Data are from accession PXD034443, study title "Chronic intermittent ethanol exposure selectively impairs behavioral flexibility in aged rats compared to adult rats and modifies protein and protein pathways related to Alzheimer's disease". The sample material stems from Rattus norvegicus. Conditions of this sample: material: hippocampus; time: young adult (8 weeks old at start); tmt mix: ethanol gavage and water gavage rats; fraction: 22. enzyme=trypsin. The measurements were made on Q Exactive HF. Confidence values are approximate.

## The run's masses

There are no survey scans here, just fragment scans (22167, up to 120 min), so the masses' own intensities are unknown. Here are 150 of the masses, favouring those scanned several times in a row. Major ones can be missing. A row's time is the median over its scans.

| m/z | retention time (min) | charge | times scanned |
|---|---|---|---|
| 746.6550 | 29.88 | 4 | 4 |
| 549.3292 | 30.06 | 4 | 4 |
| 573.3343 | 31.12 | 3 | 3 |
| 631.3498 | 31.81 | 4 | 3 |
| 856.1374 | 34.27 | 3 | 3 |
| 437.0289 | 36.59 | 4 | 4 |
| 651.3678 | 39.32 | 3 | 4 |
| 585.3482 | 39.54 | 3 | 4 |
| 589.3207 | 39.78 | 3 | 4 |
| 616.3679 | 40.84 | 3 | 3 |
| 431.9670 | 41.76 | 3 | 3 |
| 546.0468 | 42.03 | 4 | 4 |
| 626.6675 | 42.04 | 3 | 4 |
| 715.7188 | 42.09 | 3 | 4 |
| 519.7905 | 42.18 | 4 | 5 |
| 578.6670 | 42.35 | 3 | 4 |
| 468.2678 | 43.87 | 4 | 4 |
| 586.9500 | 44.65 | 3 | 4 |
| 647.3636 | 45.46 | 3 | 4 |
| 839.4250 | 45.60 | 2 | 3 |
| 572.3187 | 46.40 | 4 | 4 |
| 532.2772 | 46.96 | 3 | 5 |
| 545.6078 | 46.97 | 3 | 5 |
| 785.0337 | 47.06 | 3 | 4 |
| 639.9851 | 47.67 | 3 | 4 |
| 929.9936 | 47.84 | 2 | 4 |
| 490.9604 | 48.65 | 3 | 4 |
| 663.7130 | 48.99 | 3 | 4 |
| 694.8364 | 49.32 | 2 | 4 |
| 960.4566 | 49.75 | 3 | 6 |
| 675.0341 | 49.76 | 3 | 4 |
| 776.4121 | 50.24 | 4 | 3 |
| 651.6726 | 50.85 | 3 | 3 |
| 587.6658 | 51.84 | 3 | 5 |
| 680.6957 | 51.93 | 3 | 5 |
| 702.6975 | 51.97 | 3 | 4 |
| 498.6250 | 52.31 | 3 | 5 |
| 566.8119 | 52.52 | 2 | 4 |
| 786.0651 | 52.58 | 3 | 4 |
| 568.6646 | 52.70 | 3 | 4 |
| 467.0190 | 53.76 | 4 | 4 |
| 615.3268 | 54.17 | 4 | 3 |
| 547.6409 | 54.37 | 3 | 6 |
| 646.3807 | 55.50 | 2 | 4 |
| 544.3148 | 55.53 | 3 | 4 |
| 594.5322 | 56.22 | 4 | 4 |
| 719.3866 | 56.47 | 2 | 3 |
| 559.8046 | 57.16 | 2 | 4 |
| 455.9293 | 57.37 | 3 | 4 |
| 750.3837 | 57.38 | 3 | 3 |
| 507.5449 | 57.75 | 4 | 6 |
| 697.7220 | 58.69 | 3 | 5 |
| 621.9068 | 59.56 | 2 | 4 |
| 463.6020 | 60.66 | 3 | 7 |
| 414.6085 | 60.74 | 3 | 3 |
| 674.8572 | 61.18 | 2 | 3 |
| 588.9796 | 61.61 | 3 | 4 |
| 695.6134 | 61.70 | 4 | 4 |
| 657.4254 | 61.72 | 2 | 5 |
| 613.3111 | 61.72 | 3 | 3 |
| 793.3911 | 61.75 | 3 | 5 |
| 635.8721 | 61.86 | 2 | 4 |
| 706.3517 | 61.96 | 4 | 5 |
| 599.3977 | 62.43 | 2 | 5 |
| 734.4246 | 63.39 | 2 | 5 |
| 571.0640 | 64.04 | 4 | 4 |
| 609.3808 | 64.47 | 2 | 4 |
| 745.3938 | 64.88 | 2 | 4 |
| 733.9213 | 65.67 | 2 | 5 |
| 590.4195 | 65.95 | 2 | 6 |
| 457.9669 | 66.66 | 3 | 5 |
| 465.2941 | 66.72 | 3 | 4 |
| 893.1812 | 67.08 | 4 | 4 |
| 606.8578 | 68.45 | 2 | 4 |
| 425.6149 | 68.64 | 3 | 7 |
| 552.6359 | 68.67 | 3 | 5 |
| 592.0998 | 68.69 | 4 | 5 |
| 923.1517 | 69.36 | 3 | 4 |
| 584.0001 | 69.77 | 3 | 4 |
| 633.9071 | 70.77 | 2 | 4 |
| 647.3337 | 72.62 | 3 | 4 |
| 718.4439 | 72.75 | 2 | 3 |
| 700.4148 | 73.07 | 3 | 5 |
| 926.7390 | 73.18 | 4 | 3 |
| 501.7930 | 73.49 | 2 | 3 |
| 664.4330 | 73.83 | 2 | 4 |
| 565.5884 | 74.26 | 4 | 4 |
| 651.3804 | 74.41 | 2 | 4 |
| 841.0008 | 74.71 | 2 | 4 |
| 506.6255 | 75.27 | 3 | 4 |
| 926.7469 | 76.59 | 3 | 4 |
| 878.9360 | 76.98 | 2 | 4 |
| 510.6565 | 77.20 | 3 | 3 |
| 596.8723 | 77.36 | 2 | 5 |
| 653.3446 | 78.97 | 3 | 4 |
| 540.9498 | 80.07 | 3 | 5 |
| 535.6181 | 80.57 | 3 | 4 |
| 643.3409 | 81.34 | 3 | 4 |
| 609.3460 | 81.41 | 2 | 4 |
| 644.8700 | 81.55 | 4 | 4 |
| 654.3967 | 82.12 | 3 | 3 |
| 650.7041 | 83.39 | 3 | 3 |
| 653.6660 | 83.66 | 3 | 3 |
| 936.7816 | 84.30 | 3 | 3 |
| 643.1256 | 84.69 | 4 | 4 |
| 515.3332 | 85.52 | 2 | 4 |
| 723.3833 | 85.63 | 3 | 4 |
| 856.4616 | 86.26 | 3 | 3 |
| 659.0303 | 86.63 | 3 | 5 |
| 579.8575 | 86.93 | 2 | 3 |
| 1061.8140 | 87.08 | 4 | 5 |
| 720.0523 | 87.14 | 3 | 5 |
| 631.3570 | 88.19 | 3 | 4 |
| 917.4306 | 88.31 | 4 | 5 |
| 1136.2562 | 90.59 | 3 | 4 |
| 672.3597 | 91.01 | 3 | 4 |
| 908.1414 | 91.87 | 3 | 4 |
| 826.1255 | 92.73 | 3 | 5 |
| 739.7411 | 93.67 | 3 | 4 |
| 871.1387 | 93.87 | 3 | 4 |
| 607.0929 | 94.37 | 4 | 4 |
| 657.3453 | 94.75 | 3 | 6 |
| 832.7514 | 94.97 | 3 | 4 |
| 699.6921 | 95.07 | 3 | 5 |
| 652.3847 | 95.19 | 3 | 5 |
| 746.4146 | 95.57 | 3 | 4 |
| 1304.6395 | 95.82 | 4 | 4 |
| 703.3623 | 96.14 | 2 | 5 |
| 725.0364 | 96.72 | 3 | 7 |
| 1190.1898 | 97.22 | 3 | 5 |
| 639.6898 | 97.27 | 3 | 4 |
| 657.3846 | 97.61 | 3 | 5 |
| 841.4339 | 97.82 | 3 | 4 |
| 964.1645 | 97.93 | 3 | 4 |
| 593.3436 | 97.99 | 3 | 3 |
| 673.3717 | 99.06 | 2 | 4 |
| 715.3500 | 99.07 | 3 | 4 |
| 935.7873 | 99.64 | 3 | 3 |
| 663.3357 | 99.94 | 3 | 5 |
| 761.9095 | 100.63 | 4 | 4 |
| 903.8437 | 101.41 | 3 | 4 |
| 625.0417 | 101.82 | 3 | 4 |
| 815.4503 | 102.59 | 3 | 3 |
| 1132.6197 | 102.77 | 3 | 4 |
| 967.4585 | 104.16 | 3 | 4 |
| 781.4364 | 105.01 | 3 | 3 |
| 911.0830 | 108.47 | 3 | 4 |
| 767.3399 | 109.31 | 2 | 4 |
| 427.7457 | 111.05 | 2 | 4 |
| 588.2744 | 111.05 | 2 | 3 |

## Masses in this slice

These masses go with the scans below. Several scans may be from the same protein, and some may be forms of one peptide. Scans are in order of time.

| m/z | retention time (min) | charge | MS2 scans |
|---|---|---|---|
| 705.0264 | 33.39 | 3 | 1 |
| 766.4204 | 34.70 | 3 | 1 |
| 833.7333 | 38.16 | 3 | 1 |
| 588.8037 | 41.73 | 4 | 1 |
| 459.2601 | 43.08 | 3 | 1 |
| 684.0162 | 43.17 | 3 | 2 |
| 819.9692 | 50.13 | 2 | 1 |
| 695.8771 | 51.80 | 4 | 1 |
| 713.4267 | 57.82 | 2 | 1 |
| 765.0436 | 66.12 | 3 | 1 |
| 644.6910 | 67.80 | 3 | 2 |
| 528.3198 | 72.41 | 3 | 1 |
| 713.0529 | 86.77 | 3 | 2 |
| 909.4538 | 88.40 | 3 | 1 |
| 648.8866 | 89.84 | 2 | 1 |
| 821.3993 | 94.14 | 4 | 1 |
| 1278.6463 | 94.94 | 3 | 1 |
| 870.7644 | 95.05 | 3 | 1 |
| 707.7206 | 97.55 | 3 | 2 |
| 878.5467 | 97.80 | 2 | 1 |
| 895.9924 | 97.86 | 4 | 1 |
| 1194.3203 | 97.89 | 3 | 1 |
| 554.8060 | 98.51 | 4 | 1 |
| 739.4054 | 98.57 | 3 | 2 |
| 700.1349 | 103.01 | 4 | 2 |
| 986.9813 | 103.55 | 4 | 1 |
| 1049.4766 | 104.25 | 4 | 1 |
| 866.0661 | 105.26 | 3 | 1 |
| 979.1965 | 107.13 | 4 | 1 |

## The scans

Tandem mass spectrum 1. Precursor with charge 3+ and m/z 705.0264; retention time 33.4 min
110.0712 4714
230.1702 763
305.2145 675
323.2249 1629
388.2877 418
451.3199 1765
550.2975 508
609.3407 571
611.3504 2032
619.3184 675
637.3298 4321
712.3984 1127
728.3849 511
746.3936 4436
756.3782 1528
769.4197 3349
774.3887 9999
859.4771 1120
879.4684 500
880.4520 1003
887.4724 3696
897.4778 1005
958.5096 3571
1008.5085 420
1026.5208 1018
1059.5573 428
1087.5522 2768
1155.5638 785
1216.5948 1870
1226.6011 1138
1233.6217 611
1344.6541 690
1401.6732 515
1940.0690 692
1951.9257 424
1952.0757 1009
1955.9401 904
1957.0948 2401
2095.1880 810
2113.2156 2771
Candidate: (+304.21)-MGGSHLAEEQGTC(+57.02)K(+304.21) [99%]
Protein: Longevity assurance homolog 5 (S. cerevisiae) (Predicted), isoform CRA_a (Cers5, A6KCH5)
Ions assigned: 110.0712 (Imm-H), 305.2145 (whole tag), 451.3199 (y1), 550.2975 (b3), 611.3504 (y2), 619.3184 (b4-H2O), 637.3298 (b4), 712.3984 (y3), 746.3936 (a5), 756.3782 (b5-H2O), 769.4197 (y4), 774.3887 (b5), 859.4771 (a6), 879.4684 (y5-H2O), 880.4520 (y5-NH3), 887.4724 (b6), 897.4778 (y5), 958.5096 (b7), 1008.5085 (y6-H2O), 1026.5208 (y6), 1059.5573 (a8), 1087.5522 (b8), 1155.5638 (y7), 1216.5948 (b9), 1226.6011 (y8), 1344.6541 (b10), 1401.6732 (b11)

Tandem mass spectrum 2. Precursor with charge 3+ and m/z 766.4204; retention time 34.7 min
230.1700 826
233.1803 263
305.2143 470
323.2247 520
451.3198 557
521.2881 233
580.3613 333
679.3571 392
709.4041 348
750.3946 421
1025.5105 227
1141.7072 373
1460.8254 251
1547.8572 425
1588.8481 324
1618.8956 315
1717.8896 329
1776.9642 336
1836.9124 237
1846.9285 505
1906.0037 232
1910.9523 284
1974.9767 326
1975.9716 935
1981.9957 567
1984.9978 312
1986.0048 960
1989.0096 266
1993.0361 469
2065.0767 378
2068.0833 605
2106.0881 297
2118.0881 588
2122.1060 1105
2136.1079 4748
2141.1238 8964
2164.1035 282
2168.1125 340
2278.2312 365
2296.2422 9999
Candidate: (+304.21)-SESAASSTMK(+304.21)EEK(+304.21) [90%]
Protein: Telomeric repeat-binding factor (Terf2, D3ZJF7)
Ions assigned: 305.2143 (whole tag), 451.3198 (y1), 521.2881 (b2), 580.3613 (y2), 679.3571 (b4), 709.4041 (y3), 750.3946 (b5), 1025.5105 (b8), 1141.7072 (y4), 1460.8254 (y7), 1547.8572 (y8), 1588.8481 (b10), 1618.8956 (y9), 1717.8896 (b11), 1776.9642 (y11), 1846.9285 (b12), 1906.0037 (y12)

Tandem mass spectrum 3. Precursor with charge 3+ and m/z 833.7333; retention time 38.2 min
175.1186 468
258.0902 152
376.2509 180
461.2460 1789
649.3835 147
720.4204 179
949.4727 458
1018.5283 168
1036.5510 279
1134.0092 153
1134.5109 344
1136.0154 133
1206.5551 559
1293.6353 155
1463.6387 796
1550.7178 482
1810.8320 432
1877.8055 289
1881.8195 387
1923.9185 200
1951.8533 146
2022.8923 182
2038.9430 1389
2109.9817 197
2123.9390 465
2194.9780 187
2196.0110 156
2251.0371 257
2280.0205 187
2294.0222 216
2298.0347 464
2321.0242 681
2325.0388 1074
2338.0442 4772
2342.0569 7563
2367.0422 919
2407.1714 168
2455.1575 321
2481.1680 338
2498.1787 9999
Candidate: (+304.21)-ATATAC(+57.02)RPC(+57.02)PC(+57.02)PYIDASQR [99%]
Protein: Heparan sulfate proteoglycan 2 (Hspg2, F1LTJ5)
Ions assigned: 175.1186 (y1), 376.2509 (b1), 461.2460 (y4), 649.3835 (b4), 720.4204 (b5), 949.4727 (y8), 1036.5510 (b7), 1206.5551 (y10), 1293.6353 (b9), 1463.6387 (y12), 1550.7178 (b11), 1810.8320 (b13), 1923.9185 (b14), 1951.8533 (y16), 2022.8923 (y17), 2038.9430 (b15), 2109.9817 (b16), 2123.9390 (y18)

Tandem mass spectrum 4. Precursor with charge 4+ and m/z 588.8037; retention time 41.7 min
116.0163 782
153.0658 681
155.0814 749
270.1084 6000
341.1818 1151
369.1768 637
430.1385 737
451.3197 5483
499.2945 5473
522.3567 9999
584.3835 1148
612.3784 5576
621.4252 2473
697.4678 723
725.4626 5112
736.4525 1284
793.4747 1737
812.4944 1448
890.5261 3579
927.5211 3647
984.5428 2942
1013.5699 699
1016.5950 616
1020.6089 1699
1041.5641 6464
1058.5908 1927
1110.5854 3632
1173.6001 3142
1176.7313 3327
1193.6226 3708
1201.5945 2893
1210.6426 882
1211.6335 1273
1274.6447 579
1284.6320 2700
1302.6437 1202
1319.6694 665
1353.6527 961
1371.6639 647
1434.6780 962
Candidate: (+304.21)-GHIISDGGC(+57.02)TC(+57.02)PGDVAK(+304.21) [99%]
Protein: GMP reductase (Gmpr, A0ABK0LKF6)
Ions assigned: 155.0814 (int PG), 270.1084 (int PGD), 369.1768 (int PGDV), 430.1385 (int C(+57.02)PGD), 451.3197 (y1), 499.2945 (b2), 522.3567 (y2), 584.3835 (a3), 612.3784 (b3), 621.4252 (y3), 697.4678 (a4), 725.4626 (b4), 736.4525 (y4), 793.4747 (y5), 812.4944 (b5), 890.5261 (y6), 927.5211 (b6), 984.5428 (b7), 1013.5699 (a8), 1041.5641 (b8), 1173.6001 (a9), 1201.5945 (b9), 1274.6447 (a10), 1284.6320 (b10-H2O), 1302.6437 (b10)

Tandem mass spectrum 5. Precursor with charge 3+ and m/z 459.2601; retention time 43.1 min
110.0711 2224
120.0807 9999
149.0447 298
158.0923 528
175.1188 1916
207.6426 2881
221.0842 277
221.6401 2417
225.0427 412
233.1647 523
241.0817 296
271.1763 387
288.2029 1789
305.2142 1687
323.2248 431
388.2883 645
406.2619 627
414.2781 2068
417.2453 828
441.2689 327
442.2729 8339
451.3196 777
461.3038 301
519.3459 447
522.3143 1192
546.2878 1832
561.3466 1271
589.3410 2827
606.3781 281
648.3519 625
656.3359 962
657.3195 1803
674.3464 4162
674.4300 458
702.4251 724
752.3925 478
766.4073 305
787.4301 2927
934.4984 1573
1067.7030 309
Candidate: (+304.21)-HFLQEELR [99%]
Protein: GRAM domain containing 4 (Gramd4, A0ABK0L2H7)
Ions assigned: 110.0711 (Imm-H), 120.0807 (Imm-F), 158.0923 (y1-NH3), 175.1188 (y1), 221.6401 (b1²⁺), 271.1763 (y2-NH3), 288.2029 (y2), 305.2142 (whole tag), 414.2781 (a1), 417.2453 (y3), 442.2729 (b1), 546.2878 (y4), 561.3466 (a2), 589.3410 (b2), 656.3359 (y5-H2O), 657.3195 (y5-NH3), 674.3464 (y5), 674.4300 (a3), 702.4251 (b3), 787.4301 (y6), 934.4984 (y7)

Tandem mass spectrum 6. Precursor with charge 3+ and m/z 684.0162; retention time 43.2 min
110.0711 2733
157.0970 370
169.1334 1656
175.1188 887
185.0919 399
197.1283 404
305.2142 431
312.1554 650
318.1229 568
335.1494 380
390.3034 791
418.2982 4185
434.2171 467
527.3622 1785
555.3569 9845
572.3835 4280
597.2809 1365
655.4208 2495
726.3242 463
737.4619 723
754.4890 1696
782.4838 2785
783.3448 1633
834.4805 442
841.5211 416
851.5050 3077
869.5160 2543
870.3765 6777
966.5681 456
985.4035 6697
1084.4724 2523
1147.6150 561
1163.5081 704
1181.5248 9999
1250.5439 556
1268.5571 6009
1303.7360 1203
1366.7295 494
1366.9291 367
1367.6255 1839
Candidate: (+304.21)-LHQVSPVDSGEYVC(+57.02)R [99%]
Protein: Heparan sulfate proteoglycan 2 (Hspg2, F1LTJ5)
Ions assigned: 110.0711 (Imm-H), 157.0970 (int SP-CO), 169.1334 (int PV-CO), 175.1188 (y1), 185.0919 (int SP), 197.1283 (int PV), 305.2142 (whole tag), 312.1554 (int PVD), 318.1229 (y2-NH3), 335.1494 (y2), 390.3034 (a1), 418.2982 (b1), 434.2171 (y3), 527.3622 (a2), 555.3569 (b2), 597.2809 (y4), 655.4208 (a3), 726.3242 (y5), 754.4890 (a4), 782.4838 (b4), 783.3448 (y6), 841.5211 (a5), 851.5050 (b5-H2O), 869.5160 (b5), 870.3765 (y7), 966.5681 (b6), 985.4035 (y8), 1084.4724 (y9), 1163.5081 (y10-H2O), 1181.5248 (y10), 1250.5439 (y11-H2O), 1268.5571 (y11), 1367.6255 (y12)

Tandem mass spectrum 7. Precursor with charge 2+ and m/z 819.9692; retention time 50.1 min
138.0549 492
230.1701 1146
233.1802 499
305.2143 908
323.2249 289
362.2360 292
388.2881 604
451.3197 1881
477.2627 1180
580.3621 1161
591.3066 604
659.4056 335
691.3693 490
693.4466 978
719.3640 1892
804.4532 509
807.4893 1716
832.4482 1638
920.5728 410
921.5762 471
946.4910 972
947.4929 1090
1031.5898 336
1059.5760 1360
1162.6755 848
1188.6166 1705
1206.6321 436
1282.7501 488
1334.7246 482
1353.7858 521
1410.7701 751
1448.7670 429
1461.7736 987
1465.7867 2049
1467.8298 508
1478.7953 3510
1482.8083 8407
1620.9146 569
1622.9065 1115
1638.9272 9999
Candidate: (+304.21)-GDNQLNLEK(+304.21) [99%]
Protein: Isoleucine--tRNA ligase, cytoplasmic (Iars1, F1LS86)
Ions assigned: 305.2143 (whole tag), 362.2360 (b1), 451.3197 (y1), 477.2627 (b2), 580.3621 (y2), 591.3066 (b3), 691.3693 (a4), 693.4466 (y3), 719.3640 (b4), 804.4532 (a5), 807.4893 (y4), 832.4482 (b5), 920.5728 (y5), 921.5762 (y5 13C), 946.4910 (b6), 947.4929 (b6 13C), 1059.5760 (b7), 1162.6755 (y7), 1188.6166 (b8), 1638.9272 (p)

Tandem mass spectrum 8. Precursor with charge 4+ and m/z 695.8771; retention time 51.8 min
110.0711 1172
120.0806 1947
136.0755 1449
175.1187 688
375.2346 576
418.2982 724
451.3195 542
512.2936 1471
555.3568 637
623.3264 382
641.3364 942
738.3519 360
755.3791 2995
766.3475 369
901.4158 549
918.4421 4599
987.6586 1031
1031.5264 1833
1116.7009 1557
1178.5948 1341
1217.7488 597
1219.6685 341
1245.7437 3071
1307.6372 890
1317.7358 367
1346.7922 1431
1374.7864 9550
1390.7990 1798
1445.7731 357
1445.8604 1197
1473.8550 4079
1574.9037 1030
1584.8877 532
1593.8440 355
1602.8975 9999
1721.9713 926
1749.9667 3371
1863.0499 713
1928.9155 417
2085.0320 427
Candidate: (+304.21)-LHK(+304.21)EEEVEFLYNEHTVR [99%]
Protein: Isoleucine--tRNA ligase, cytoplasmic (Iars1, F1LS86)
Ions assigned: 110.0711 (Imm-H), 120.0806 (Imm-F), 136.0755 (Imm-Y), 175.1187 (y1), 375.2346 (y3), 418.2982 (b1), 512.2936 (y4), 555.3568 (b2), 623.3264 (y5-H2O), 641.3364 (y5), 738.3519 (y6-NH3), 755.3791 (y6), 901.4158 (y7-NH3), 918.4421 (y7), 987.6586 (b3), 1031.5264 (y8), 1116.7009 (b4), 1178.5948 (y9), 1217.7488 (a5), 1245.7437 (b5), 1307.6372 (y10), 1346.7922 (a6), 1374.7864 (b6), 1445.8604 (a7), 1473.8550 (b7), 1574.9037 (a8), 1584.8877 (b8-H2O), 1602.8975 (b8), 1721.9713 (a9), 1749.9667 (b9), 1863.0499 (b10)

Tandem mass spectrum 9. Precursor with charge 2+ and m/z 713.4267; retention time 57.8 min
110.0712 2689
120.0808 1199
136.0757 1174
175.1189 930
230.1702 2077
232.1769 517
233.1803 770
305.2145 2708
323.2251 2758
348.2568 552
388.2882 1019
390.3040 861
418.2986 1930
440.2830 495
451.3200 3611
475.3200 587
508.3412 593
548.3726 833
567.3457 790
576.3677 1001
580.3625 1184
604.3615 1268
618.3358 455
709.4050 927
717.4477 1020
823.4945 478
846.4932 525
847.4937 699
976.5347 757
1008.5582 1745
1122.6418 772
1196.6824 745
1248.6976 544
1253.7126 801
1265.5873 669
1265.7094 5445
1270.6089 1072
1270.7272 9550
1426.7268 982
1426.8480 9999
Candidate: (+304.21)-LGELEEK(+304.21) [99%]
Protein: Syntaxin binding protein 5L (Stxbp5l, D3ZU84)
Ions assigned: 305.2145 (whole tag), 390.3040 (a1), 418.2986 (b1), 451.3200 (y1), 475.3200 (b2), 576.3677 (a3), 580.3625 (y2), 604.3615 (b3), 709.4050 (y3), 717.4477 (b4), 846.4932 (b5), 1008.5582 (y6)

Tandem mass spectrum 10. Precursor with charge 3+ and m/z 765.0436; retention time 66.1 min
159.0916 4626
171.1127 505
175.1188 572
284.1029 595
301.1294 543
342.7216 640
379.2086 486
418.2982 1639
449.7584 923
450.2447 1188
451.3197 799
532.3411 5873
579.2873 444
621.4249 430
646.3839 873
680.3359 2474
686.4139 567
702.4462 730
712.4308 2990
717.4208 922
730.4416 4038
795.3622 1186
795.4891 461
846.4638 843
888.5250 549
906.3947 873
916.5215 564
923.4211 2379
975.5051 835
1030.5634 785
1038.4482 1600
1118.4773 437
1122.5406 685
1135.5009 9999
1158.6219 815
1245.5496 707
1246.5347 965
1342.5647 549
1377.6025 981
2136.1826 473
Candidate: (+304.21)-LNPTWNQPDQDTEAGFR [99%]
Protein: MYG1 exonuclease (Myg1, Q641W2)
Ions assigned: 159.0916 (Imm-W), 175.1188 (y1), 301.1294 (int WN), 379.2086 (y3), 418.2982 (b1), 450.2447 (y4), 532.3411 (b2), 579.2873 (y5), 680.3359 (y6), 702.4462 (a4), 712.4308 (b4-H2O), 730.4416 (b4), 795.3622 (y7), 888.5250 (a5), 906.3947 (y8-NH3), 916.5215 (b5), 923.4211 (y8), 1030.5634 (b6), 1038.4482 (y9), 1118.4773 (y10-NH3), 1135.5009 (y10), 1158.6219 (b7), 1245.5496 (y11-H2O), 1246.5347 (y11-NH3), 1377.6025 (y12)
Further peaks fit a co-eluting peptide: (+304.21)-NVQAEEM(+15.99)VEFSSGLK(+304.21)/3 at m/z 764.74, with 451.3197 (y1), 621.4249 (y3), 646.3839 (b3), 717.4208 (b4), 795.4891 (y5), 846.4638 (b5), 975.5051 (b6), 1122.5406 (b7)

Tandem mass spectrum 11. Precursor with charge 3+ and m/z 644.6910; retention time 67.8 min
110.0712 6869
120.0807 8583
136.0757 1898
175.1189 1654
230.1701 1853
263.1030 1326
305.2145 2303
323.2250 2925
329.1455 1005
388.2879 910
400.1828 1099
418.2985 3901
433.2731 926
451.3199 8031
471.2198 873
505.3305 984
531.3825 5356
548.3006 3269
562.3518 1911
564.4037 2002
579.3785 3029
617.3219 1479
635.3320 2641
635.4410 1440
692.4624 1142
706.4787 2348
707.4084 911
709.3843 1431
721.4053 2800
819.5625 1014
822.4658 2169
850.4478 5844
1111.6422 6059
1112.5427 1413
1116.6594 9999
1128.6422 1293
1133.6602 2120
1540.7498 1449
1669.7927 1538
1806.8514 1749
Candidate: (+304.21)-LSSEEFDQLQK(+304.21) [99%]
Protein: Diacylglycerol kinase gamma (Dgkg, P49620)
Ions assigned: 120.0807 (Imm-F), 305.2145 (whole tag), 418.2985 (b1), 451.3199 (y1), 505.3305 (b2), 562.3518 (y2-NH3), 579.3785 (y2), 692.4624 (y3), 721.4053 (b4), 850.4478 (b5), 1112.5427 (b7)

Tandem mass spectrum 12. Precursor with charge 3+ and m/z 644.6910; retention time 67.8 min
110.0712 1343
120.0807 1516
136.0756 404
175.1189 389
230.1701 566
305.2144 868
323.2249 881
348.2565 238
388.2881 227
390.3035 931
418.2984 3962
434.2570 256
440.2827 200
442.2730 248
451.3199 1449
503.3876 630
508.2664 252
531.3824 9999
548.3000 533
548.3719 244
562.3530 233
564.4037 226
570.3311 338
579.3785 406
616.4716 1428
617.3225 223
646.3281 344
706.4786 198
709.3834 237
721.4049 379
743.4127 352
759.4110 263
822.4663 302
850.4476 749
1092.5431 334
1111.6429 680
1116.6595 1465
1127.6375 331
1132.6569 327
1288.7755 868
Same precursor as scan 11 and at about the same time. The peaks in common include scan 11's b1, b4, b5, y1 and y2.
Candidate: (+304.21)-LSSEEFDQLQK(+304.21) [99%]
Protein: Diacylglycerol kinase gamma (Dgkg, P49620)
Ions assigned: 120.0807 (Imm-F), 305.2144 (whole tag), 390.3035 (a1), 418.2984 (b1), 451.3199 (y1), 562.3530 (y2-NH3), 579.3785 (y2), 721.4049 (b4), 850.4476 (b5)

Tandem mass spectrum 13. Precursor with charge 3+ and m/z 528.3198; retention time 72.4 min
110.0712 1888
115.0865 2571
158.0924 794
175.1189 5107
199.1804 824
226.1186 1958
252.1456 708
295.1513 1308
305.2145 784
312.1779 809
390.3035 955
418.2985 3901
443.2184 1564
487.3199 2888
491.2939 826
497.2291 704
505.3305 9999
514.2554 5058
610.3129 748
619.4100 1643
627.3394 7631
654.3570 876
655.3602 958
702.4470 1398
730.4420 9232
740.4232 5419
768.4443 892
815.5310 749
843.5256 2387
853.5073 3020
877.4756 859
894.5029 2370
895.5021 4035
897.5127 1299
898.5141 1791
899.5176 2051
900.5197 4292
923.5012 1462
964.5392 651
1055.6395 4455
Candidate: (+304.21)-ISPQLLLAMHR [99%]
Protein: Metal transporter CNNM2 (Cnnm2, Q5U2P1)
Ions assigned: 110.0712 (Imm-H), 158.0924 (y1-NH3), 175.1189 (y1), 226.1186 (int PQ), 295.1513 (y2-NH3), 305.2145 (whole tag), 312.1779 (y2), 390.3035 (a1), 418.2985 (b1), 443.2184 (y3), 487.3199 (b2-H2O), 497.2291 (y4-NH3), 505.3305 (b2), 514.2554 (y4), 610.3129 (y5-NH3), 627.3394 (y5), 702.4470 (a4), 730.4420 (b4), 740.4232 (y6), 815.5310 (a5), 843.5256 (b5), 853.5073 (y7), 964.5392 (y8-NH3)

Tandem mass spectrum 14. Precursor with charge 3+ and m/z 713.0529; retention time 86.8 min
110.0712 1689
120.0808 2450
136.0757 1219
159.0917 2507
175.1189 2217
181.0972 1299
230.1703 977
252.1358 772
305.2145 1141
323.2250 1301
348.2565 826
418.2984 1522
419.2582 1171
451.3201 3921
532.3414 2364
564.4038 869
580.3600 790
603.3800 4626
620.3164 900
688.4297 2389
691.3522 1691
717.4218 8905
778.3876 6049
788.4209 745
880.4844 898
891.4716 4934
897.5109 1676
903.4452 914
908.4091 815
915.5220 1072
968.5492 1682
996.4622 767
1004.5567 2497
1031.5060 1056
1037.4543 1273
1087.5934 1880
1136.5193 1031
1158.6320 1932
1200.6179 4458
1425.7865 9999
Candidate: (+304.21)-NIANPTAM(+15.99)LLSASNMLR [99%]
Protein: Isocitrate dehydrogenase [NAD] subunit beta, mitochondrial (Idh3B, Q68FX0)
Ions assigned: 175.1189 (y1), 305.2145 (whole tag), 419.2582 (b1), 532.3414 (b2), 603.3800 (b3), 620.3164 (y5), 691.3522 (y6), 717.4218 (b4), 778.3876 (y7), 891.4716 (y8), 897.5109 (b6-H2O), 915.5220 (b6), 968.5492 (b7-H2O), 1004.5567 (y9), 1087.5934 (y10-CH4SO), 1158.6320 (y11-CH4SO)

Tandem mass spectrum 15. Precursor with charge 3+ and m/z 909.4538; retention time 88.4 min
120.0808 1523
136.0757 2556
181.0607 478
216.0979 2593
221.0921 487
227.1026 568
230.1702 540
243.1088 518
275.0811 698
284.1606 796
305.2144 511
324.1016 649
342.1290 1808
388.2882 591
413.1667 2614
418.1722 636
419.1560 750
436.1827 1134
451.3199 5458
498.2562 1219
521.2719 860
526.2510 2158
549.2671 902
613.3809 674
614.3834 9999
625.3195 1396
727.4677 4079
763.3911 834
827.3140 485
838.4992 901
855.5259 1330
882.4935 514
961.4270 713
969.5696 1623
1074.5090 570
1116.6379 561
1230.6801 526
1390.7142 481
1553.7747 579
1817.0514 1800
Candidate: SQYGLPEDAIVYC(+57.02)NFNQLYK(+304.21) [99%]
Protein: UDP-N-acetylglucosamine--peptide N-acetylglucosaminyltransferase 110 kDa subunit (Ogt, P56558)
Ions assigned: 120.0808 (Imm-F), 136.0757 (Imm-Y), 216.0979 (b2), 221.0921 (int YG), 227.1026 (int PE), 243.1088 (int NQ), 275.0811 (int C(+57.02)N), 305.2144 (whole tag), 324.1016 (int YC(+57.02)), 342.1290 (int PED), 413.1667 (int PEDA), 418.1722 (b4-H2O), 419.1560 (b4-NH3), 436.1827 (b4), 451.3199 (y1), 521.2719 (a5), 526.2510 (int PEDAI), 549.2671 (b5), 614.3834 (y2), 625.3195 (int PEDAIV), 727.4677 (y3), 838.4992 (y4-NH3), 855.5259 (y4), 961.4270 (b9), 969.5696 (y5), 1074.5090 (b10), 1116.6379 (y6), 1230.6801 (y7), 1390.7142 (y8), 1553.7747 (y9)

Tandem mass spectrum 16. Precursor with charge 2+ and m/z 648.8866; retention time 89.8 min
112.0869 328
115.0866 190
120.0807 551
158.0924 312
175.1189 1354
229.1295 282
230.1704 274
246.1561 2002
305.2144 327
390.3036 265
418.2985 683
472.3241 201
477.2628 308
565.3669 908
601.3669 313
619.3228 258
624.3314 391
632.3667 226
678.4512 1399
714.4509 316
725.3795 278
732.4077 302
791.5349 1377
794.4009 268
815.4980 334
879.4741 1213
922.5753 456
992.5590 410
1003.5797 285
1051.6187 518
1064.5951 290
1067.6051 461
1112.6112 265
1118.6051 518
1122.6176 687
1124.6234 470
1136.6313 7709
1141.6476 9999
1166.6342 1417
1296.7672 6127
Candidate: (+304.21)-LFILMEAR [99%]
Protein: Isoleucine--tRNA ligase, cytoplasmic (Iars1, F1LS86)
Ions assigned: 112.0869 (Imm-R-NH3), 120.0807 (Imm-F), 158.0924 (y1-NH3), 175.1189 (y1), 229.1295 (y2-NH3), 246.1561 (y2), 305.2144 (whole tag), 390.3036 (a1), 418.2985 (b1), 565.3669 (b2), 619.3228 (y5), 678.4512 (b3), 732.4077 (y6), 791.5349 (b4), 879.4741 (y7), 922.5753 (b5), 1051.6187 (b6), 1296.7672 (p)

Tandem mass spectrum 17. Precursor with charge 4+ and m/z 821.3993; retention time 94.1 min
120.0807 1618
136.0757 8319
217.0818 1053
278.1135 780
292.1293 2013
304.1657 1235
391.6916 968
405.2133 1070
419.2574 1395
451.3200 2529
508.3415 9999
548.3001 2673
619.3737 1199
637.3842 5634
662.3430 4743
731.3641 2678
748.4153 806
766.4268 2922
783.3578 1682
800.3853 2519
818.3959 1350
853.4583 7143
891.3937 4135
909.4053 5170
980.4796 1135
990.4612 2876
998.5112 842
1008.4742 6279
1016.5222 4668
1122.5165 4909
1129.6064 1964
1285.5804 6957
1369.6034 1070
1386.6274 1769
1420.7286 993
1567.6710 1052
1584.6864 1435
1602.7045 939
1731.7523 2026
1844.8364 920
Candidate: (+304.21)-NENC(+57.02)SVNYTTDFIYQLYSEEGK(+304.21) [99%]
Protein: ATP-dependent 6-phosphofructokinase, platelet type (Pfkp, P47860)
Ions assigned: 120.0807 (Imm-F), 136.0757 (Imm-Y), 217.0818 (int TD), 278.1135 (int NY), 292.1293 (int YQ), 405.2133 (int IYQ), 419.2574 (b1), 451.3200 (y1), 508.3415 (y2), 548.3001 (b2), 619.3737 (y3-H2O), 637.3842 (y3), 662.3430 (b3), 748.4153 (y4-H2O), 766.4268 (y4), 853.4583 (y5), 891.3937 (b5-H2O), 909.4053 (b5), 980.4796 (a6), 990.4612 (b6-H2O), 998.5112 (y6-H2O), 1008.4742 (b6), 1016.5222 (y6), 1122.5165 (b7), 1129.6064 (y7), 1285.5804 (b8), 1369.6034 (b9-NH3), 1386.6274 (b9), 1420.7286 (y9), 1584.6864 (b11-H2O), 1602.7045 (b11), 1731.7523 (b12-H2O), 1844.8364 (b13-H2O)

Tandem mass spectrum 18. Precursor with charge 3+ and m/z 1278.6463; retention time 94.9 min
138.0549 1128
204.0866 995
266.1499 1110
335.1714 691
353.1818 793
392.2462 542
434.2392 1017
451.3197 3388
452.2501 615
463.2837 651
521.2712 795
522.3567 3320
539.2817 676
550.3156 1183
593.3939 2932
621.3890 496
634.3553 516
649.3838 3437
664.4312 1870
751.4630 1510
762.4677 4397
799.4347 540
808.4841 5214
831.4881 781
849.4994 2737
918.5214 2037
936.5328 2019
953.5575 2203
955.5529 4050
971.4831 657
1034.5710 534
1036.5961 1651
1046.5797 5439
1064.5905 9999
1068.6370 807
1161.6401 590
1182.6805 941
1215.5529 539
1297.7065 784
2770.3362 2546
Candidate: (+304.21)-SASVLSSQPPASVSLFGDEDEEDNLFGSAAAK(+304.21) [99%]
Protein: WASH complex subunit 2 (Washc2, Q80X08)
Ions assigned: 266.1499 (int PPA), 353.1818 (int PPAS), 392.2462 (b1), 451.3197 (y1), 452.2501 (int PPASV), 463.2837 (b2), 522.3567 (y2), 539.2817 (int PPASVS), 550.3156 (b3), 593.3939 (y3), 621.3890 (a4), 649.3838 (b4), 664.4312 (y4), 751.4630 (y5), 762.4677 (b5), 808.4841 (y6), 831.4881 (b6-H2O), 849.4994 (b6), 918.5214 (b7-H2O), 936.5328 (b7), 955.5529 (y7), 1036.5961 (a8), 1046.5797 (b8-H2O), 1064.5905 (b8), 1068.6370 (y8), 1161.6401 (b9), 1182.6805 (y9), 1297.7065 (y10), 2770.3362 (y24)

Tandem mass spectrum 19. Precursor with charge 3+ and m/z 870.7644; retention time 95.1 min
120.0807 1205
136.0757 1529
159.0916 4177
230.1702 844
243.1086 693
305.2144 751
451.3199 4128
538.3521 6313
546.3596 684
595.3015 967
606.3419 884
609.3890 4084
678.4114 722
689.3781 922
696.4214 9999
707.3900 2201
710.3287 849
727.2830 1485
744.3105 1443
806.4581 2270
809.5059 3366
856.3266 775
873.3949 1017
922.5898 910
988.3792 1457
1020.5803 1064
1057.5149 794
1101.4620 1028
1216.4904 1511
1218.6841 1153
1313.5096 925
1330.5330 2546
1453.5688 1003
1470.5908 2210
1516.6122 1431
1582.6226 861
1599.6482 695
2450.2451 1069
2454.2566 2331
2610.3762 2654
Candidate: NGANC(+57.02)NLEDLDNWTALISASK(+304.21) [99%]
Protein: Kinase D-interacting substrate of 220 kDa (Kidins220, Q9EQG6)
Ions assigned: 159.0916 (Imm-W), 243.1086 (b3), 305.2144 (whole tag), 451.3199 (y1), 538.3521 (y2), 609.3890 (y3), 678.4114 (y4-H2O), 696.4214 (y4), 727.2830 (b7-NH3), 744.3105 (b7), 809.5059 (y5), 856.3266 (b8-NH3), 922.5898 (y6), 988.3792 (b9), 1101.4620 (b10), 1216.4904 (b11), 1313.5096 (b12-NH3), 1330.5330 (b12), 1516.6122 (b13), 1599.6482 (b14-H2O)

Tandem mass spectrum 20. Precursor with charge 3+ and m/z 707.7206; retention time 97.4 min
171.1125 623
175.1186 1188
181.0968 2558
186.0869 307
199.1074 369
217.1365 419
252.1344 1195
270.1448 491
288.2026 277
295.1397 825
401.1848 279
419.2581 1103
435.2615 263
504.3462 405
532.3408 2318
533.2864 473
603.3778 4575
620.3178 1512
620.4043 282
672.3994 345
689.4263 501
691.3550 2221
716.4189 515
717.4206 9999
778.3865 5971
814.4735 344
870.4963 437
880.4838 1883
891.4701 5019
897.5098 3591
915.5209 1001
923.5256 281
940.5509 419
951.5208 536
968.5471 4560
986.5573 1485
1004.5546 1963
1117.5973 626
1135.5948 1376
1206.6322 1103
Compared with scan 14, this peptide measures about 16.00 Da lighter. Shared peaks include that scan's b4, b6, y1, y5, y6, y7, y8 and y9.
Candidate: (+304.21)-NIANPTAMLLSASNMLR [99%]
Protein: Isocitrate dehydrogenase [NAD] subunit beta, mitochondrial (Idh3B, Q68FX0)
Ions assigned: 171.1125 (int PT-CO), 175.1186 (y1), 181.0968 (int PT-H2O), 186.0869 (int AN), 199.1074 (int PT), 252.1344 (int PTA-H2O), 270.1448 (int PTA), 288.2026 (y2), 401.1848 (int PTAM), 419.2581 (b1), 504.3462 (a2), 532.3408 (b2), 533.2864 (y4), 603.3778 (b3), 620.3178 (y5), 689.4263 (a4), 691.3550 (y6), 717.4206 (b4), 778.3865 (y7), 814.4735 (b5), 891.4701 (y8), 897.5098 (b6-H2O), 915.5209 (b6), 968.5471 (b7-H2O), 986.5573 (b7), 1004.5546 (y9), 1117.5973 (b8), 1135.5948 (y10), 1206.6322 (y11)

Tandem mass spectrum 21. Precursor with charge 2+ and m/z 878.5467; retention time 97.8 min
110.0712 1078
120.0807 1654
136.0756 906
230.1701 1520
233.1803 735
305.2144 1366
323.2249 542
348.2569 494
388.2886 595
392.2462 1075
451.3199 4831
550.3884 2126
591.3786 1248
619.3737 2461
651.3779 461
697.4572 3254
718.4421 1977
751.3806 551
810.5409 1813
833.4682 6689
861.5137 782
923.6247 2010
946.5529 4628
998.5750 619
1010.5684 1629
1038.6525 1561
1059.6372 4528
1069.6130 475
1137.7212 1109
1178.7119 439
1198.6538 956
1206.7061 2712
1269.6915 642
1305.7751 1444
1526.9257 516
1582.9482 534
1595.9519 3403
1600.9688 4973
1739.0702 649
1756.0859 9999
Candidate: (+304.21)-SNIVDLLFVK(+304.21) [99%]
Protein: Metal transporter CNNM2 (Cnnm2, Q5U2P1)
Ions assigned: 120.0807 (Imm-F), 305.2144 (whole tag), 392.2462 (b1), 451.3199 (y1), 550.3884 (y2), 591.3786 (a3), 619.3737 (b3), 697.4572 (y3), 718.4421 (b4), 810.5409 (y4), 833.4682 (b5), 923.6247 (y5), 946.5529 (b6), 1038.6525 (y6), 1059.6372 (b7), 1137.7212 (y7), 1178.7119 (a8), 1206.7061 (b8), 1305.7751 (b9), 1756.0859 (p)

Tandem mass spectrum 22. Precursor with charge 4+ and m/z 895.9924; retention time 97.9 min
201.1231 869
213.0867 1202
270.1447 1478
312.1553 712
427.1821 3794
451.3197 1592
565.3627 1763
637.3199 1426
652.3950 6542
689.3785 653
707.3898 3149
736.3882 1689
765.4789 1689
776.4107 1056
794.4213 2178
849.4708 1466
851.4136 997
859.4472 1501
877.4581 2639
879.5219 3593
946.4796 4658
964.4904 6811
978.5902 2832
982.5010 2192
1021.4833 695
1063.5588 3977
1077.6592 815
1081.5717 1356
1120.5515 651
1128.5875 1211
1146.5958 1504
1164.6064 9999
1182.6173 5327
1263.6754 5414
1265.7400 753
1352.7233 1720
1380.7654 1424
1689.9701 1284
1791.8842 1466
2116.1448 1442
Candidate: (+304.21)-ATTESTSVTVAIPDVDPLVDSTVVNISNK(+304.21) [99%]
Protein: Voltage-dependent R-type calcium channel subunit alpha-1E (Cacna1e, Q07652)
Ions assigned: 201.1231 (int VT), 213.0867 (int PD), 312.1553 (int PDV), 427.1821 (int PDVD), 451.3197 (y1), 565.3627 (y2), 637.3199 (int PDVDPL), 652.3950 (y3), 689.3785 (b4-H2O), 707.3898 (b4), 765.4789 (y4), 776.4107 (b5-H2O), 794.4213 (b5), 877.4581 (b6-H2O), 879.5219 (y5), 964.4904 (b7-H2O), 978.5902 (y6), 982.5010 (b7), 1063.5588 (b8-H2O), 1077.6592 (y7), 1081.5717 (b8), 1164.6064 (b9-H2O), 1182.6173 (b9), 1263.6754 (b10-H2O), 1265.7400 (y9), 1352.7233 (b11), 1380.7654 (y10), 1689.9701 (y13), 2116.1448 (y17)

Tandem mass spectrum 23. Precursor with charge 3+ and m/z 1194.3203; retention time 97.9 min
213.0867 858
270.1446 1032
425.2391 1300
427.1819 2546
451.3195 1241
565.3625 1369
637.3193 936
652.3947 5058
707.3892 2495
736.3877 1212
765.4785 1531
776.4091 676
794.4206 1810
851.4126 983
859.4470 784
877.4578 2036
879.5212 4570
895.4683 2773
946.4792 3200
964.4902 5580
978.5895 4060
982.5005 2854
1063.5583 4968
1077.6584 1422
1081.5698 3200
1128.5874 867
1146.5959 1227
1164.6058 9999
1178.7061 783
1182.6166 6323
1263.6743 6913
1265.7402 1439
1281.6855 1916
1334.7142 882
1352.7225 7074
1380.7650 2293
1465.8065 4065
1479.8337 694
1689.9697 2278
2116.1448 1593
Same neutral mass as scan 22, in a different charge state and at about the same time. The peaks in common include scan 22's y4, y5, y6, y7, y9, y10, y13 and y17.
Candidate: (+304.21)-ATTESTSVTVAIPDVDPLVDSTVVNISNK(+304.21) [99%]
Protein: Voltage-dependent R-type calcium channel subunit alpha-1E (Cacna1e, Q07652)
Ions assigned: 213.0867 (int PD), 425.2391 (int IPDV), 427.1819 (int PDVD), 451.3195 (y1), 565.3625 (y2), 637.3193 (int PDVDPL), 652.3947 (y3), 707.3892 (b4), 765.4785 (y4), 776.4091 (b5-H2O), 794.4206 (b5), 877.4578 (b6-H2O), 879.5212 (y5), 895.4683 (b6), 964.4902 (b7-H2O), 978.5895 (y6), 982.5005 (b7), 1063.5583 (b8-H2O), 1077.6584 (y7), 1081.5698 (b8), 1164.6058 (b9-H2O), 1178.7061 (y8), 1182.6166 (b9), 1263.6743 (b10-H2O), 1265.7402 (y9), 1281.6855 (b10), 1334.7142 (b11-H2O), 1352.7225 (b11), 1380.7650 (y10), 1465.8065 (b12), 1479.8337 (y11), 1689.9697 (y13), 2116.1448 (y17)

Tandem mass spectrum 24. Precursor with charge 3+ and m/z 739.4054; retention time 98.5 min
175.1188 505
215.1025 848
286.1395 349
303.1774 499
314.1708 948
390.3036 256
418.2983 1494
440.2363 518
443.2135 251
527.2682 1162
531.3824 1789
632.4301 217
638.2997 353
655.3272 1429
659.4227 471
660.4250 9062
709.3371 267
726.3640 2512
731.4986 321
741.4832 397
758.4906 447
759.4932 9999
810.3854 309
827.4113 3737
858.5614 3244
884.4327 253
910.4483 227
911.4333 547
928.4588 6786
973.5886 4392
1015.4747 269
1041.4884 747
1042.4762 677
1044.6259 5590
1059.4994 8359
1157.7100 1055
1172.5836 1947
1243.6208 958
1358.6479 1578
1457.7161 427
Candidate: (+304.21)-IIEVVDAIMTTAQSHQR [99%]
Protein: ATP-dependent 6-phosphofructokinase, platelet type (Pfkp, P47860)
Ions assigned: 175.1188 (y1), 215.1025 (int VD), 286.1395 (int VDA), 303.1774 (y2), 314.1708 (int VVD), 390.3036 (a1), 418.2983 (b1), 440.2363 (y3), 443.2135 (int EVVD), 527.2682 (y4), 531.3824 (b2), 632.4301 (a3), 638.2997 (y5-NH3), 655.3272 (y5), 660.4250 (b3), 709.3371 (y6-NH3), 726.3640 (y6), 731.4986 (a4), 741.4832 (b4-H2O), 759.4932 (b4), 810.3854 (y7-NH3), 827.4113 (y7), 858.5614 (b5), 910.4483 (y8-H2O), 911.4333 (y8-NH3), 928.4588 (y8), 973.5886 (b6), 1041.4884 (y9-H2O), 1042.4762 (y9-NH3), 1044.6259 (b7), 1059.4994 (y9), 1157.7100 (b8), 1172.5836 (y10), 1243.6208 (y11), 1358.6479 (y12), 1457.7161 (y13)

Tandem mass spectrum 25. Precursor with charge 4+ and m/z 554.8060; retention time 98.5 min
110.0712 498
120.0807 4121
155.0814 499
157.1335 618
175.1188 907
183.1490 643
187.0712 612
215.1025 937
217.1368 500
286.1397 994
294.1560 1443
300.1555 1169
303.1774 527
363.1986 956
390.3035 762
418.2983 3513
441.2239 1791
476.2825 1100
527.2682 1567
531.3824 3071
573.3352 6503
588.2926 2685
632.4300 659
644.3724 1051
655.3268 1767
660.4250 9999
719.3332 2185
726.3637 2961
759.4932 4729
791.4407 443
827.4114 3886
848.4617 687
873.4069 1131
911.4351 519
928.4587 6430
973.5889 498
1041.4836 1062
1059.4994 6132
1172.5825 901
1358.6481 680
Same neutral mass as scan 24, in a different charge state and at about the same time. The peaks in common include scan 24's y4, y5, y6, y7, y8, y9, y10 and y12.
Candidate: (+304.21)-IIEVVDAIMTTAQSHQR [99%]
Protein: ATP-dependent 6-phosphofructokinase, platelet type (Pfkp, P47860)
Ions assigned: 110.0712 (Imm-H), 175.1188 (y1), 187.0712 (int DA), 215.1025 (int VD), 286.1397 (int VDA), 300.1555 (int DAI), 303.1774 (y2), 390.3035 (a1), 418.2983 (b1), 527.2682 (y4), 531.3824 (b2), 632.4300 (a3), 655.3268 (y5), 660.4250 (b3), 726.3637 (y6), 759.4932 (b4), 827.4114 (y7), 911.4351 (y8-NH3), 928.4587 (y8), 973.5889 (b6), 1041.4836 (y9-H2O), 1059.4994 (y9), 1172.5825 (y10), 1358.6481 (y12)

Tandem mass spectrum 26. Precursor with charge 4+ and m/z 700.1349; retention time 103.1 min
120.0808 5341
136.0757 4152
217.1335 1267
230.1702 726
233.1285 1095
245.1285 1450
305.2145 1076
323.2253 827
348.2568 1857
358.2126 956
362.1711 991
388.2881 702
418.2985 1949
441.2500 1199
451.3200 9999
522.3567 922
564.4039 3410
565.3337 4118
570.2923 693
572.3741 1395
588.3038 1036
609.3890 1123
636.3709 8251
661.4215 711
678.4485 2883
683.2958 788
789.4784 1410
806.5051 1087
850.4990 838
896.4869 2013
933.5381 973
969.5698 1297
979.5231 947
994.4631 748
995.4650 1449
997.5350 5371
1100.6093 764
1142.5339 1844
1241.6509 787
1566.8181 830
Candidate: (+304.21)-LM(+15.99)APYTPFLTELMYQNLK(+304.21) [99%]
Protein: Isoleucine--tRNA ligase, cytoplasmic (Iars1, F1LS86)
Ions assigned: 120.0808 (Imm-F), 136.0757 (Imm-Y), 217.1335 (int PF-CO), 245.1285 (int PF), 305.2145 (whole tag), 358.2126 (int PFL), 362.1711 (int PYT), 418.2985 (b1), 451.3200 (y1), 564.4039 (y2), 565.3337 (b2), 572.3741 (b3-CH4SO), 588.3038 (int PFLTE), 636.3709 (b3), 661.4215 (y3-NH3), 678.4485 (y3), 789.4784 (y4-NH3), 806.5051 (y4), 896.4869 (b5), 933.5381 (b6-CH4SO), 969.5698 (y5), 979.5231 (b6-H2O), 997.5350 (b6), 1100.6093 (y6), 1241.6509 (b8), 1566.8181 (b11-H2O)

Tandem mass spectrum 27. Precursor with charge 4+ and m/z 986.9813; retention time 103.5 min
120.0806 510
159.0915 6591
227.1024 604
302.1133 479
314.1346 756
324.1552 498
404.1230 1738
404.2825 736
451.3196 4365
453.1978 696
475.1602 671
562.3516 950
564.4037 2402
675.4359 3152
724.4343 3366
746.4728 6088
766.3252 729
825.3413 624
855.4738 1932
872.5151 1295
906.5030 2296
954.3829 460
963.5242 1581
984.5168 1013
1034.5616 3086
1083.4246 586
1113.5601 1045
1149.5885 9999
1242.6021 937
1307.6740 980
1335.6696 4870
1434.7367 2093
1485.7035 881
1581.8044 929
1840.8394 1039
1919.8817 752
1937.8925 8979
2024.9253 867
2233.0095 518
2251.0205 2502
Candidate: (+304.21)-VSALAC(+57.02)GADWVFLPESPPEEGWEEEMC(+57.02)LK(+304.21) [99%]
Protein: ATP-dependent 6-phosphofructokinase, platelet type (Pfkp, P47860)
Ions assigned: 120.0806 (Imm-F), 159.0915 (Imm-W), 227.1024 (int PE), 302.1133 (int DW), 314.1346 (int PES), 324.1552 (int PPE), 404.1230 (int C(+57.02)GAD), 404.2825 (b1), 451.3196 (y1), 453.1978 (int PPEE), 562.3516 (b3), 564.4037 (y2), 675.4359 (b4), 724.4343 (y3), 746.4728 (b5), 855.4738 (y4), 906.5030 (b6), 963.5242 (b7), 984.5168 (y5), 1034.5616 (b8), 1113.5601 (y6), 1149.5885 (b9), 1242.6021 (y7), 1307.6740 (a10), 1335.6696 (b10), 1434.7367 (b11), 1485.7035 (y9), 1581.8044 (b12), 1840.8394 (y12), 1919.8817 (y13-H2O), 1937.8925 (y13), 2024.9253 (y14), 2233.0095 (y16-H2O), 2251.0205 (y16)

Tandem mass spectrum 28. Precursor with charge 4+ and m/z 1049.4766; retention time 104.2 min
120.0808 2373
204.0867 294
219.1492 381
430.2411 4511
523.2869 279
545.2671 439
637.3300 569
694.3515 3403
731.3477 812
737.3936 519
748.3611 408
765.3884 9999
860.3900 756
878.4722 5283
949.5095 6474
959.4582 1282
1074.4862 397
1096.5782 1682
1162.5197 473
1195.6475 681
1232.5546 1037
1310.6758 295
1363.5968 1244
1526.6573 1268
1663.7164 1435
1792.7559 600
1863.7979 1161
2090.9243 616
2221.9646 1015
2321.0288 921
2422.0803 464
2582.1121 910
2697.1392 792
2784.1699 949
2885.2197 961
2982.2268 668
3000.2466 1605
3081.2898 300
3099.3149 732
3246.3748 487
Candidate: (+304.21)-SMNGALAFVDTSDC(+57.02)TVMNIAEHYMASDVEWDPTGR [99%]
Protein: Eukaryotic translation initiation factor 3 subunit B (Eif3b, Q4G061)
Ions assigned: 120.0808 (Imm-F), 430.2411 (y4), 523.2869 (b2), 545.2671 (y5), 637.3300 (b3), 694.3515 (b4), 731.3477 (y6), 737.3936 (a5), 748.3611 (b5-NH3), 765.3884 (b5), 860.3900 (y7), 878.4722 (b6), 949.5095 (b7), 959.4582 (y8), 1074.4862 (y9), 1096.5782 (b8), 1195.6475 (b9), 1232.5546 (y11), 1310.6758 (b10), 1363.5968 (y12), 1526.6573 (y13), 1663.7164 (y14), 1792.7559 (y15), 1863.7979 (y16), 2090.9243 (y18), 2221.9646 (y19), 2321.0288 (y20), 2422.0803 (y21), 2582.1121 (y22), 2697.1392 (y23), 2784.1699 (y24), 2885.2197 (y25), 2982.2268 (y26-H2O), 3000.2466 (y26), 3081.2898 (y27-H2O), 3099.3149 (y27), 3246.3748 (y28)

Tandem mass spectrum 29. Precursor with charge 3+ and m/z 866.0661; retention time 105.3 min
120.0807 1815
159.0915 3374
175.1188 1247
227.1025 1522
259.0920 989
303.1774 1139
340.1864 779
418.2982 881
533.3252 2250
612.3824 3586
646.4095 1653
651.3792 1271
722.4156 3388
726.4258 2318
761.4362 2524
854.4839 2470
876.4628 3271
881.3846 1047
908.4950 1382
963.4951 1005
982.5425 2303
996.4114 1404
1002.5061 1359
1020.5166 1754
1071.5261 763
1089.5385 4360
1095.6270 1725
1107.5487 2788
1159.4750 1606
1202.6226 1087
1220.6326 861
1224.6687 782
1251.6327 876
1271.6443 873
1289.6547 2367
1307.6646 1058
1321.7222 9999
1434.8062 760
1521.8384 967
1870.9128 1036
Candidate: (+304.21)-QAFAWVDEWYDMTMDEVR [90%]
Protein: Phosphatidylinositol transfer protein, cytoplasmic 1 (Pitpnc1, A0A8I6A182)
Ions assigned: 120.0807 (Imm-F), 159.0915 (Imm-W), 175.1188 (y1), 651.3792 (b3), 722.4156 (b4), 881.3846 (y7), 908.4950 (b5), 996.4114 (y8), 1159.4750 (y9), 1251.6327 (b8)

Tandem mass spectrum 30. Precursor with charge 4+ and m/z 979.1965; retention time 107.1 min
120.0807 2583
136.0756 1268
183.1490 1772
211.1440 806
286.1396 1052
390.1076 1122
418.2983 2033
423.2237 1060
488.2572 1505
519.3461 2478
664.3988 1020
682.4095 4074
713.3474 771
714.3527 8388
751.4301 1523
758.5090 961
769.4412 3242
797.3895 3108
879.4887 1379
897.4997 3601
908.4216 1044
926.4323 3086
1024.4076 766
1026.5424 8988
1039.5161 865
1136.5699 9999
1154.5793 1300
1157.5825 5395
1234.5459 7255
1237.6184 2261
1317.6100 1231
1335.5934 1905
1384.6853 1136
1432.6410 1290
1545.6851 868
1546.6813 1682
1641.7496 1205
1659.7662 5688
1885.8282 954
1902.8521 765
Candidate: (+304.21)-LTYSQEMC(+57.02)DNIQDMLGDLFTPIET(+79.97)PEAQNR [99%]
Protein: Syntaxin binding protein 5L (Stxbp5l, D3ZU84)
Ions assigned: 120.0807 (Imm-F), 136.0756 (Imm-Y), 183.1490 (int PI-CO), 211.1440 (int PI), 286.1396 (int LGD), 390.1076 (int C(+57.02)DN), 418.2983 (b1), 488.2572 (y4), 519.3461 (b2), 664.3988 (b3-H2O), 682.4095 (b3), 714.3527 (y6), 751.4301 (b4-H2O), 769.4412 (b4), 797.3895 (y7-H3PO4), 879.4887 (b5-H2O), 897.4997 (b5), 926.4323 (y8-H3PO4), 1024.4076 (y8), 1026.5424 (b6), 1039.5161 (y9-H3PO4), 1136.5699 (y10-H3PO4), 1157.5825 (b7), 1234.5459 (y10), 1237.6184 (y11-H3PO4), 1317.6100 (b8), 1335.5934 (y11), 1384.6853 (y12-H3PO4), 1432.6410 (b9), 1546.6813 (b10), 1641.7496 (b11-H2O), 1659.7662 (b11), 1885.8282 (b13-NH3), 1902.8521 (b13)

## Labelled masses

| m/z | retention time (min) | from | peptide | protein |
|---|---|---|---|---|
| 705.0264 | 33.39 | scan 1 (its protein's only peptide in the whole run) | (+304.21)-MGGSHLAEEQGTC(+57.02)K(+304.21) | Cers5 (rests on one peptide) |
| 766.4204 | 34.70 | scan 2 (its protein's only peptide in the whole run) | (+304.21)-SESAASSTMK(+304.21)EEK(+304.21) | Terf2 (rests on one peptide) |
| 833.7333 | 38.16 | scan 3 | (+304.21)-ATATAC(+57.02)RPC(+57.02)PC(+57.02)PYIDASQR | Hspg2 |
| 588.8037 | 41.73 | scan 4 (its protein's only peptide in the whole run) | (+304.21)-GHIISDGGC(+57.02)TC(+57.02)PGDVAK(+304.21) | Gmpr (rests on one peptide) |
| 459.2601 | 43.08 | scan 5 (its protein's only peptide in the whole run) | (+304.21)-HFLQEELR | Gramd4 (rests on one peptide) |
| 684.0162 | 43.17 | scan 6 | (+304.21)-LHQVSPVDSGEYVC(+57.02)R | Hspg2 |
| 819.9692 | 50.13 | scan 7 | (+304.21)-GDNQLNLEK(+304.21) | Iars1 |
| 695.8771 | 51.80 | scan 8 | (+304.21)-LHK(+304.21)EEEVEFLYNEHTVR | Iars1 |
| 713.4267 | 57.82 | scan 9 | (+304.21)-LGELEEK(+304.21) | Stxbp5l |
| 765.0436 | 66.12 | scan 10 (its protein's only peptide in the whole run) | (+304.21)-LNPTWNQPDQDTEAGFR | Myg1 (rests on one peptide) |
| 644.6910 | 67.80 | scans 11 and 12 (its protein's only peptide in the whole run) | (+304.21)-LSSEEFDQLQK(+304.21) | Dgkg (rests on one peptide) |
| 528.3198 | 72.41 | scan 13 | (+304.21)-ISPQLLLAMHR | Cnnm2 |
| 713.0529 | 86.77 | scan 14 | (+304.21)-NIANPTAM(+15.99)LLSASNMLR | Idh3B |
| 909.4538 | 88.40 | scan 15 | SQYGLPEDAIVYC(+57.02)NFNQLYK(+304.21) | Ogt |
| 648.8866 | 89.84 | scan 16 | (+304.21)-LFILMEAR | Iars1 |
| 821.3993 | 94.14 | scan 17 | (+304.21)-NENC(+57.02)SVNYTTDFIYQLYSEEGK(+304.21) | Pfkp |
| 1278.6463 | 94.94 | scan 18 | (+304.21)-SASVLSSQPPASVSLFGDEDEEDNLFGSAAAK(+304.21) | Washc2 |
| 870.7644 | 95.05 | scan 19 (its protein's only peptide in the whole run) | NGANC(+57.02)NLEDLDNWTALISASK(+304.21) | Kidins220 (rests on one peptide) |
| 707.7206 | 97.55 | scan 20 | (+304.21)-NIANPTAMLLSASNMLR | Idh3B |
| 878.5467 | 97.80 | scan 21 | (+304.21)-SNIVDLLFVK(+304.21) | Cnnm2 |
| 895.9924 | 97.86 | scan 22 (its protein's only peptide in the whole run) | (+304.21)-ATTESTSVTVAIPDVDPLVDSTVVNISNK(+304.21) | Cacna1e (rests on one peptide) |
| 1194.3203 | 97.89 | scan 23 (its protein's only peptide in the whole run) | (+304.21)-ATTESTSVTVAIPDVDPLVDSTVVNISNK(+304.21) | Cacna1e (rests on one peptide) |
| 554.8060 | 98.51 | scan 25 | (+304.21)-IIEVVDAIMTTAQSHQR | Pfkp |
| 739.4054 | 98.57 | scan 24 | (+304.21)-IIEVVDAIMTTAQSHQR | Pfkp |
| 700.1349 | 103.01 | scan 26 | (+304.21)-LM(+15.99)APYTPFLTELMYQNLK(+304.21) | Iars1 |
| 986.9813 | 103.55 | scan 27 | (+304.21)-VSALAC(+57.02)GADWVFLPESPPEEGWEEEMC(+57.02)LK(+304.21) | Pfkp |
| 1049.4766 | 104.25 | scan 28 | (+304.21)-SMNGALAFVDTSDC(+57.02)TVMNIAEHYMASDVEWDPTGR | Eif3b |
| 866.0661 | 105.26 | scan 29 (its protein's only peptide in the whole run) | (+304.21)-QAFAWVDEWYDMTMDEVR | Pitpnc1 (rests on one peptide) |
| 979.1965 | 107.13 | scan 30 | (+304.21)-LTYSQEMC(+57.02)DNIQDMLGDLFTPIET(+79.97)PEAQNR | Stxbp5l |

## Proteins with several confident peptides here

- Scans 3 and 6: 2 peptides of Heparan sulfate proteoglycan 2 (Hspg2, F1LTJ5). These scans cover residues 822-840 and 2410-2424 of its 4408 residues.
- Scans 7, 8, 16 and 26: 4 peptides of Isoleucine--tRNA ligase, cytoplasmic (Iars1, F1LS86). These scans cover residues 255-262, 670-686, 768-785 and 1105-1113 of its 1262 residues.
- Scans 9 and 30: 2 peptides of Syntaxin binding protein 5L (Stxbp5l, D3ZU84). These scans cover residues 1050-1079 and 1149-1155 of its 1185 residues.
- Scans 13 and 21: 2 peptides of Metal transporter CNNM2 (Cnnm2, Q5U2P1). These scans cover residues 489-498 and 620-630 of its 875 residues.
- Scans 17, 24, 25 and 27: 3 peptides of ATP-dependent 6-phosphofructokinase, platelet type (Pfkp, P47860). These scans cover residues 194-210, 227-255 and 638-659 of its 788 residues.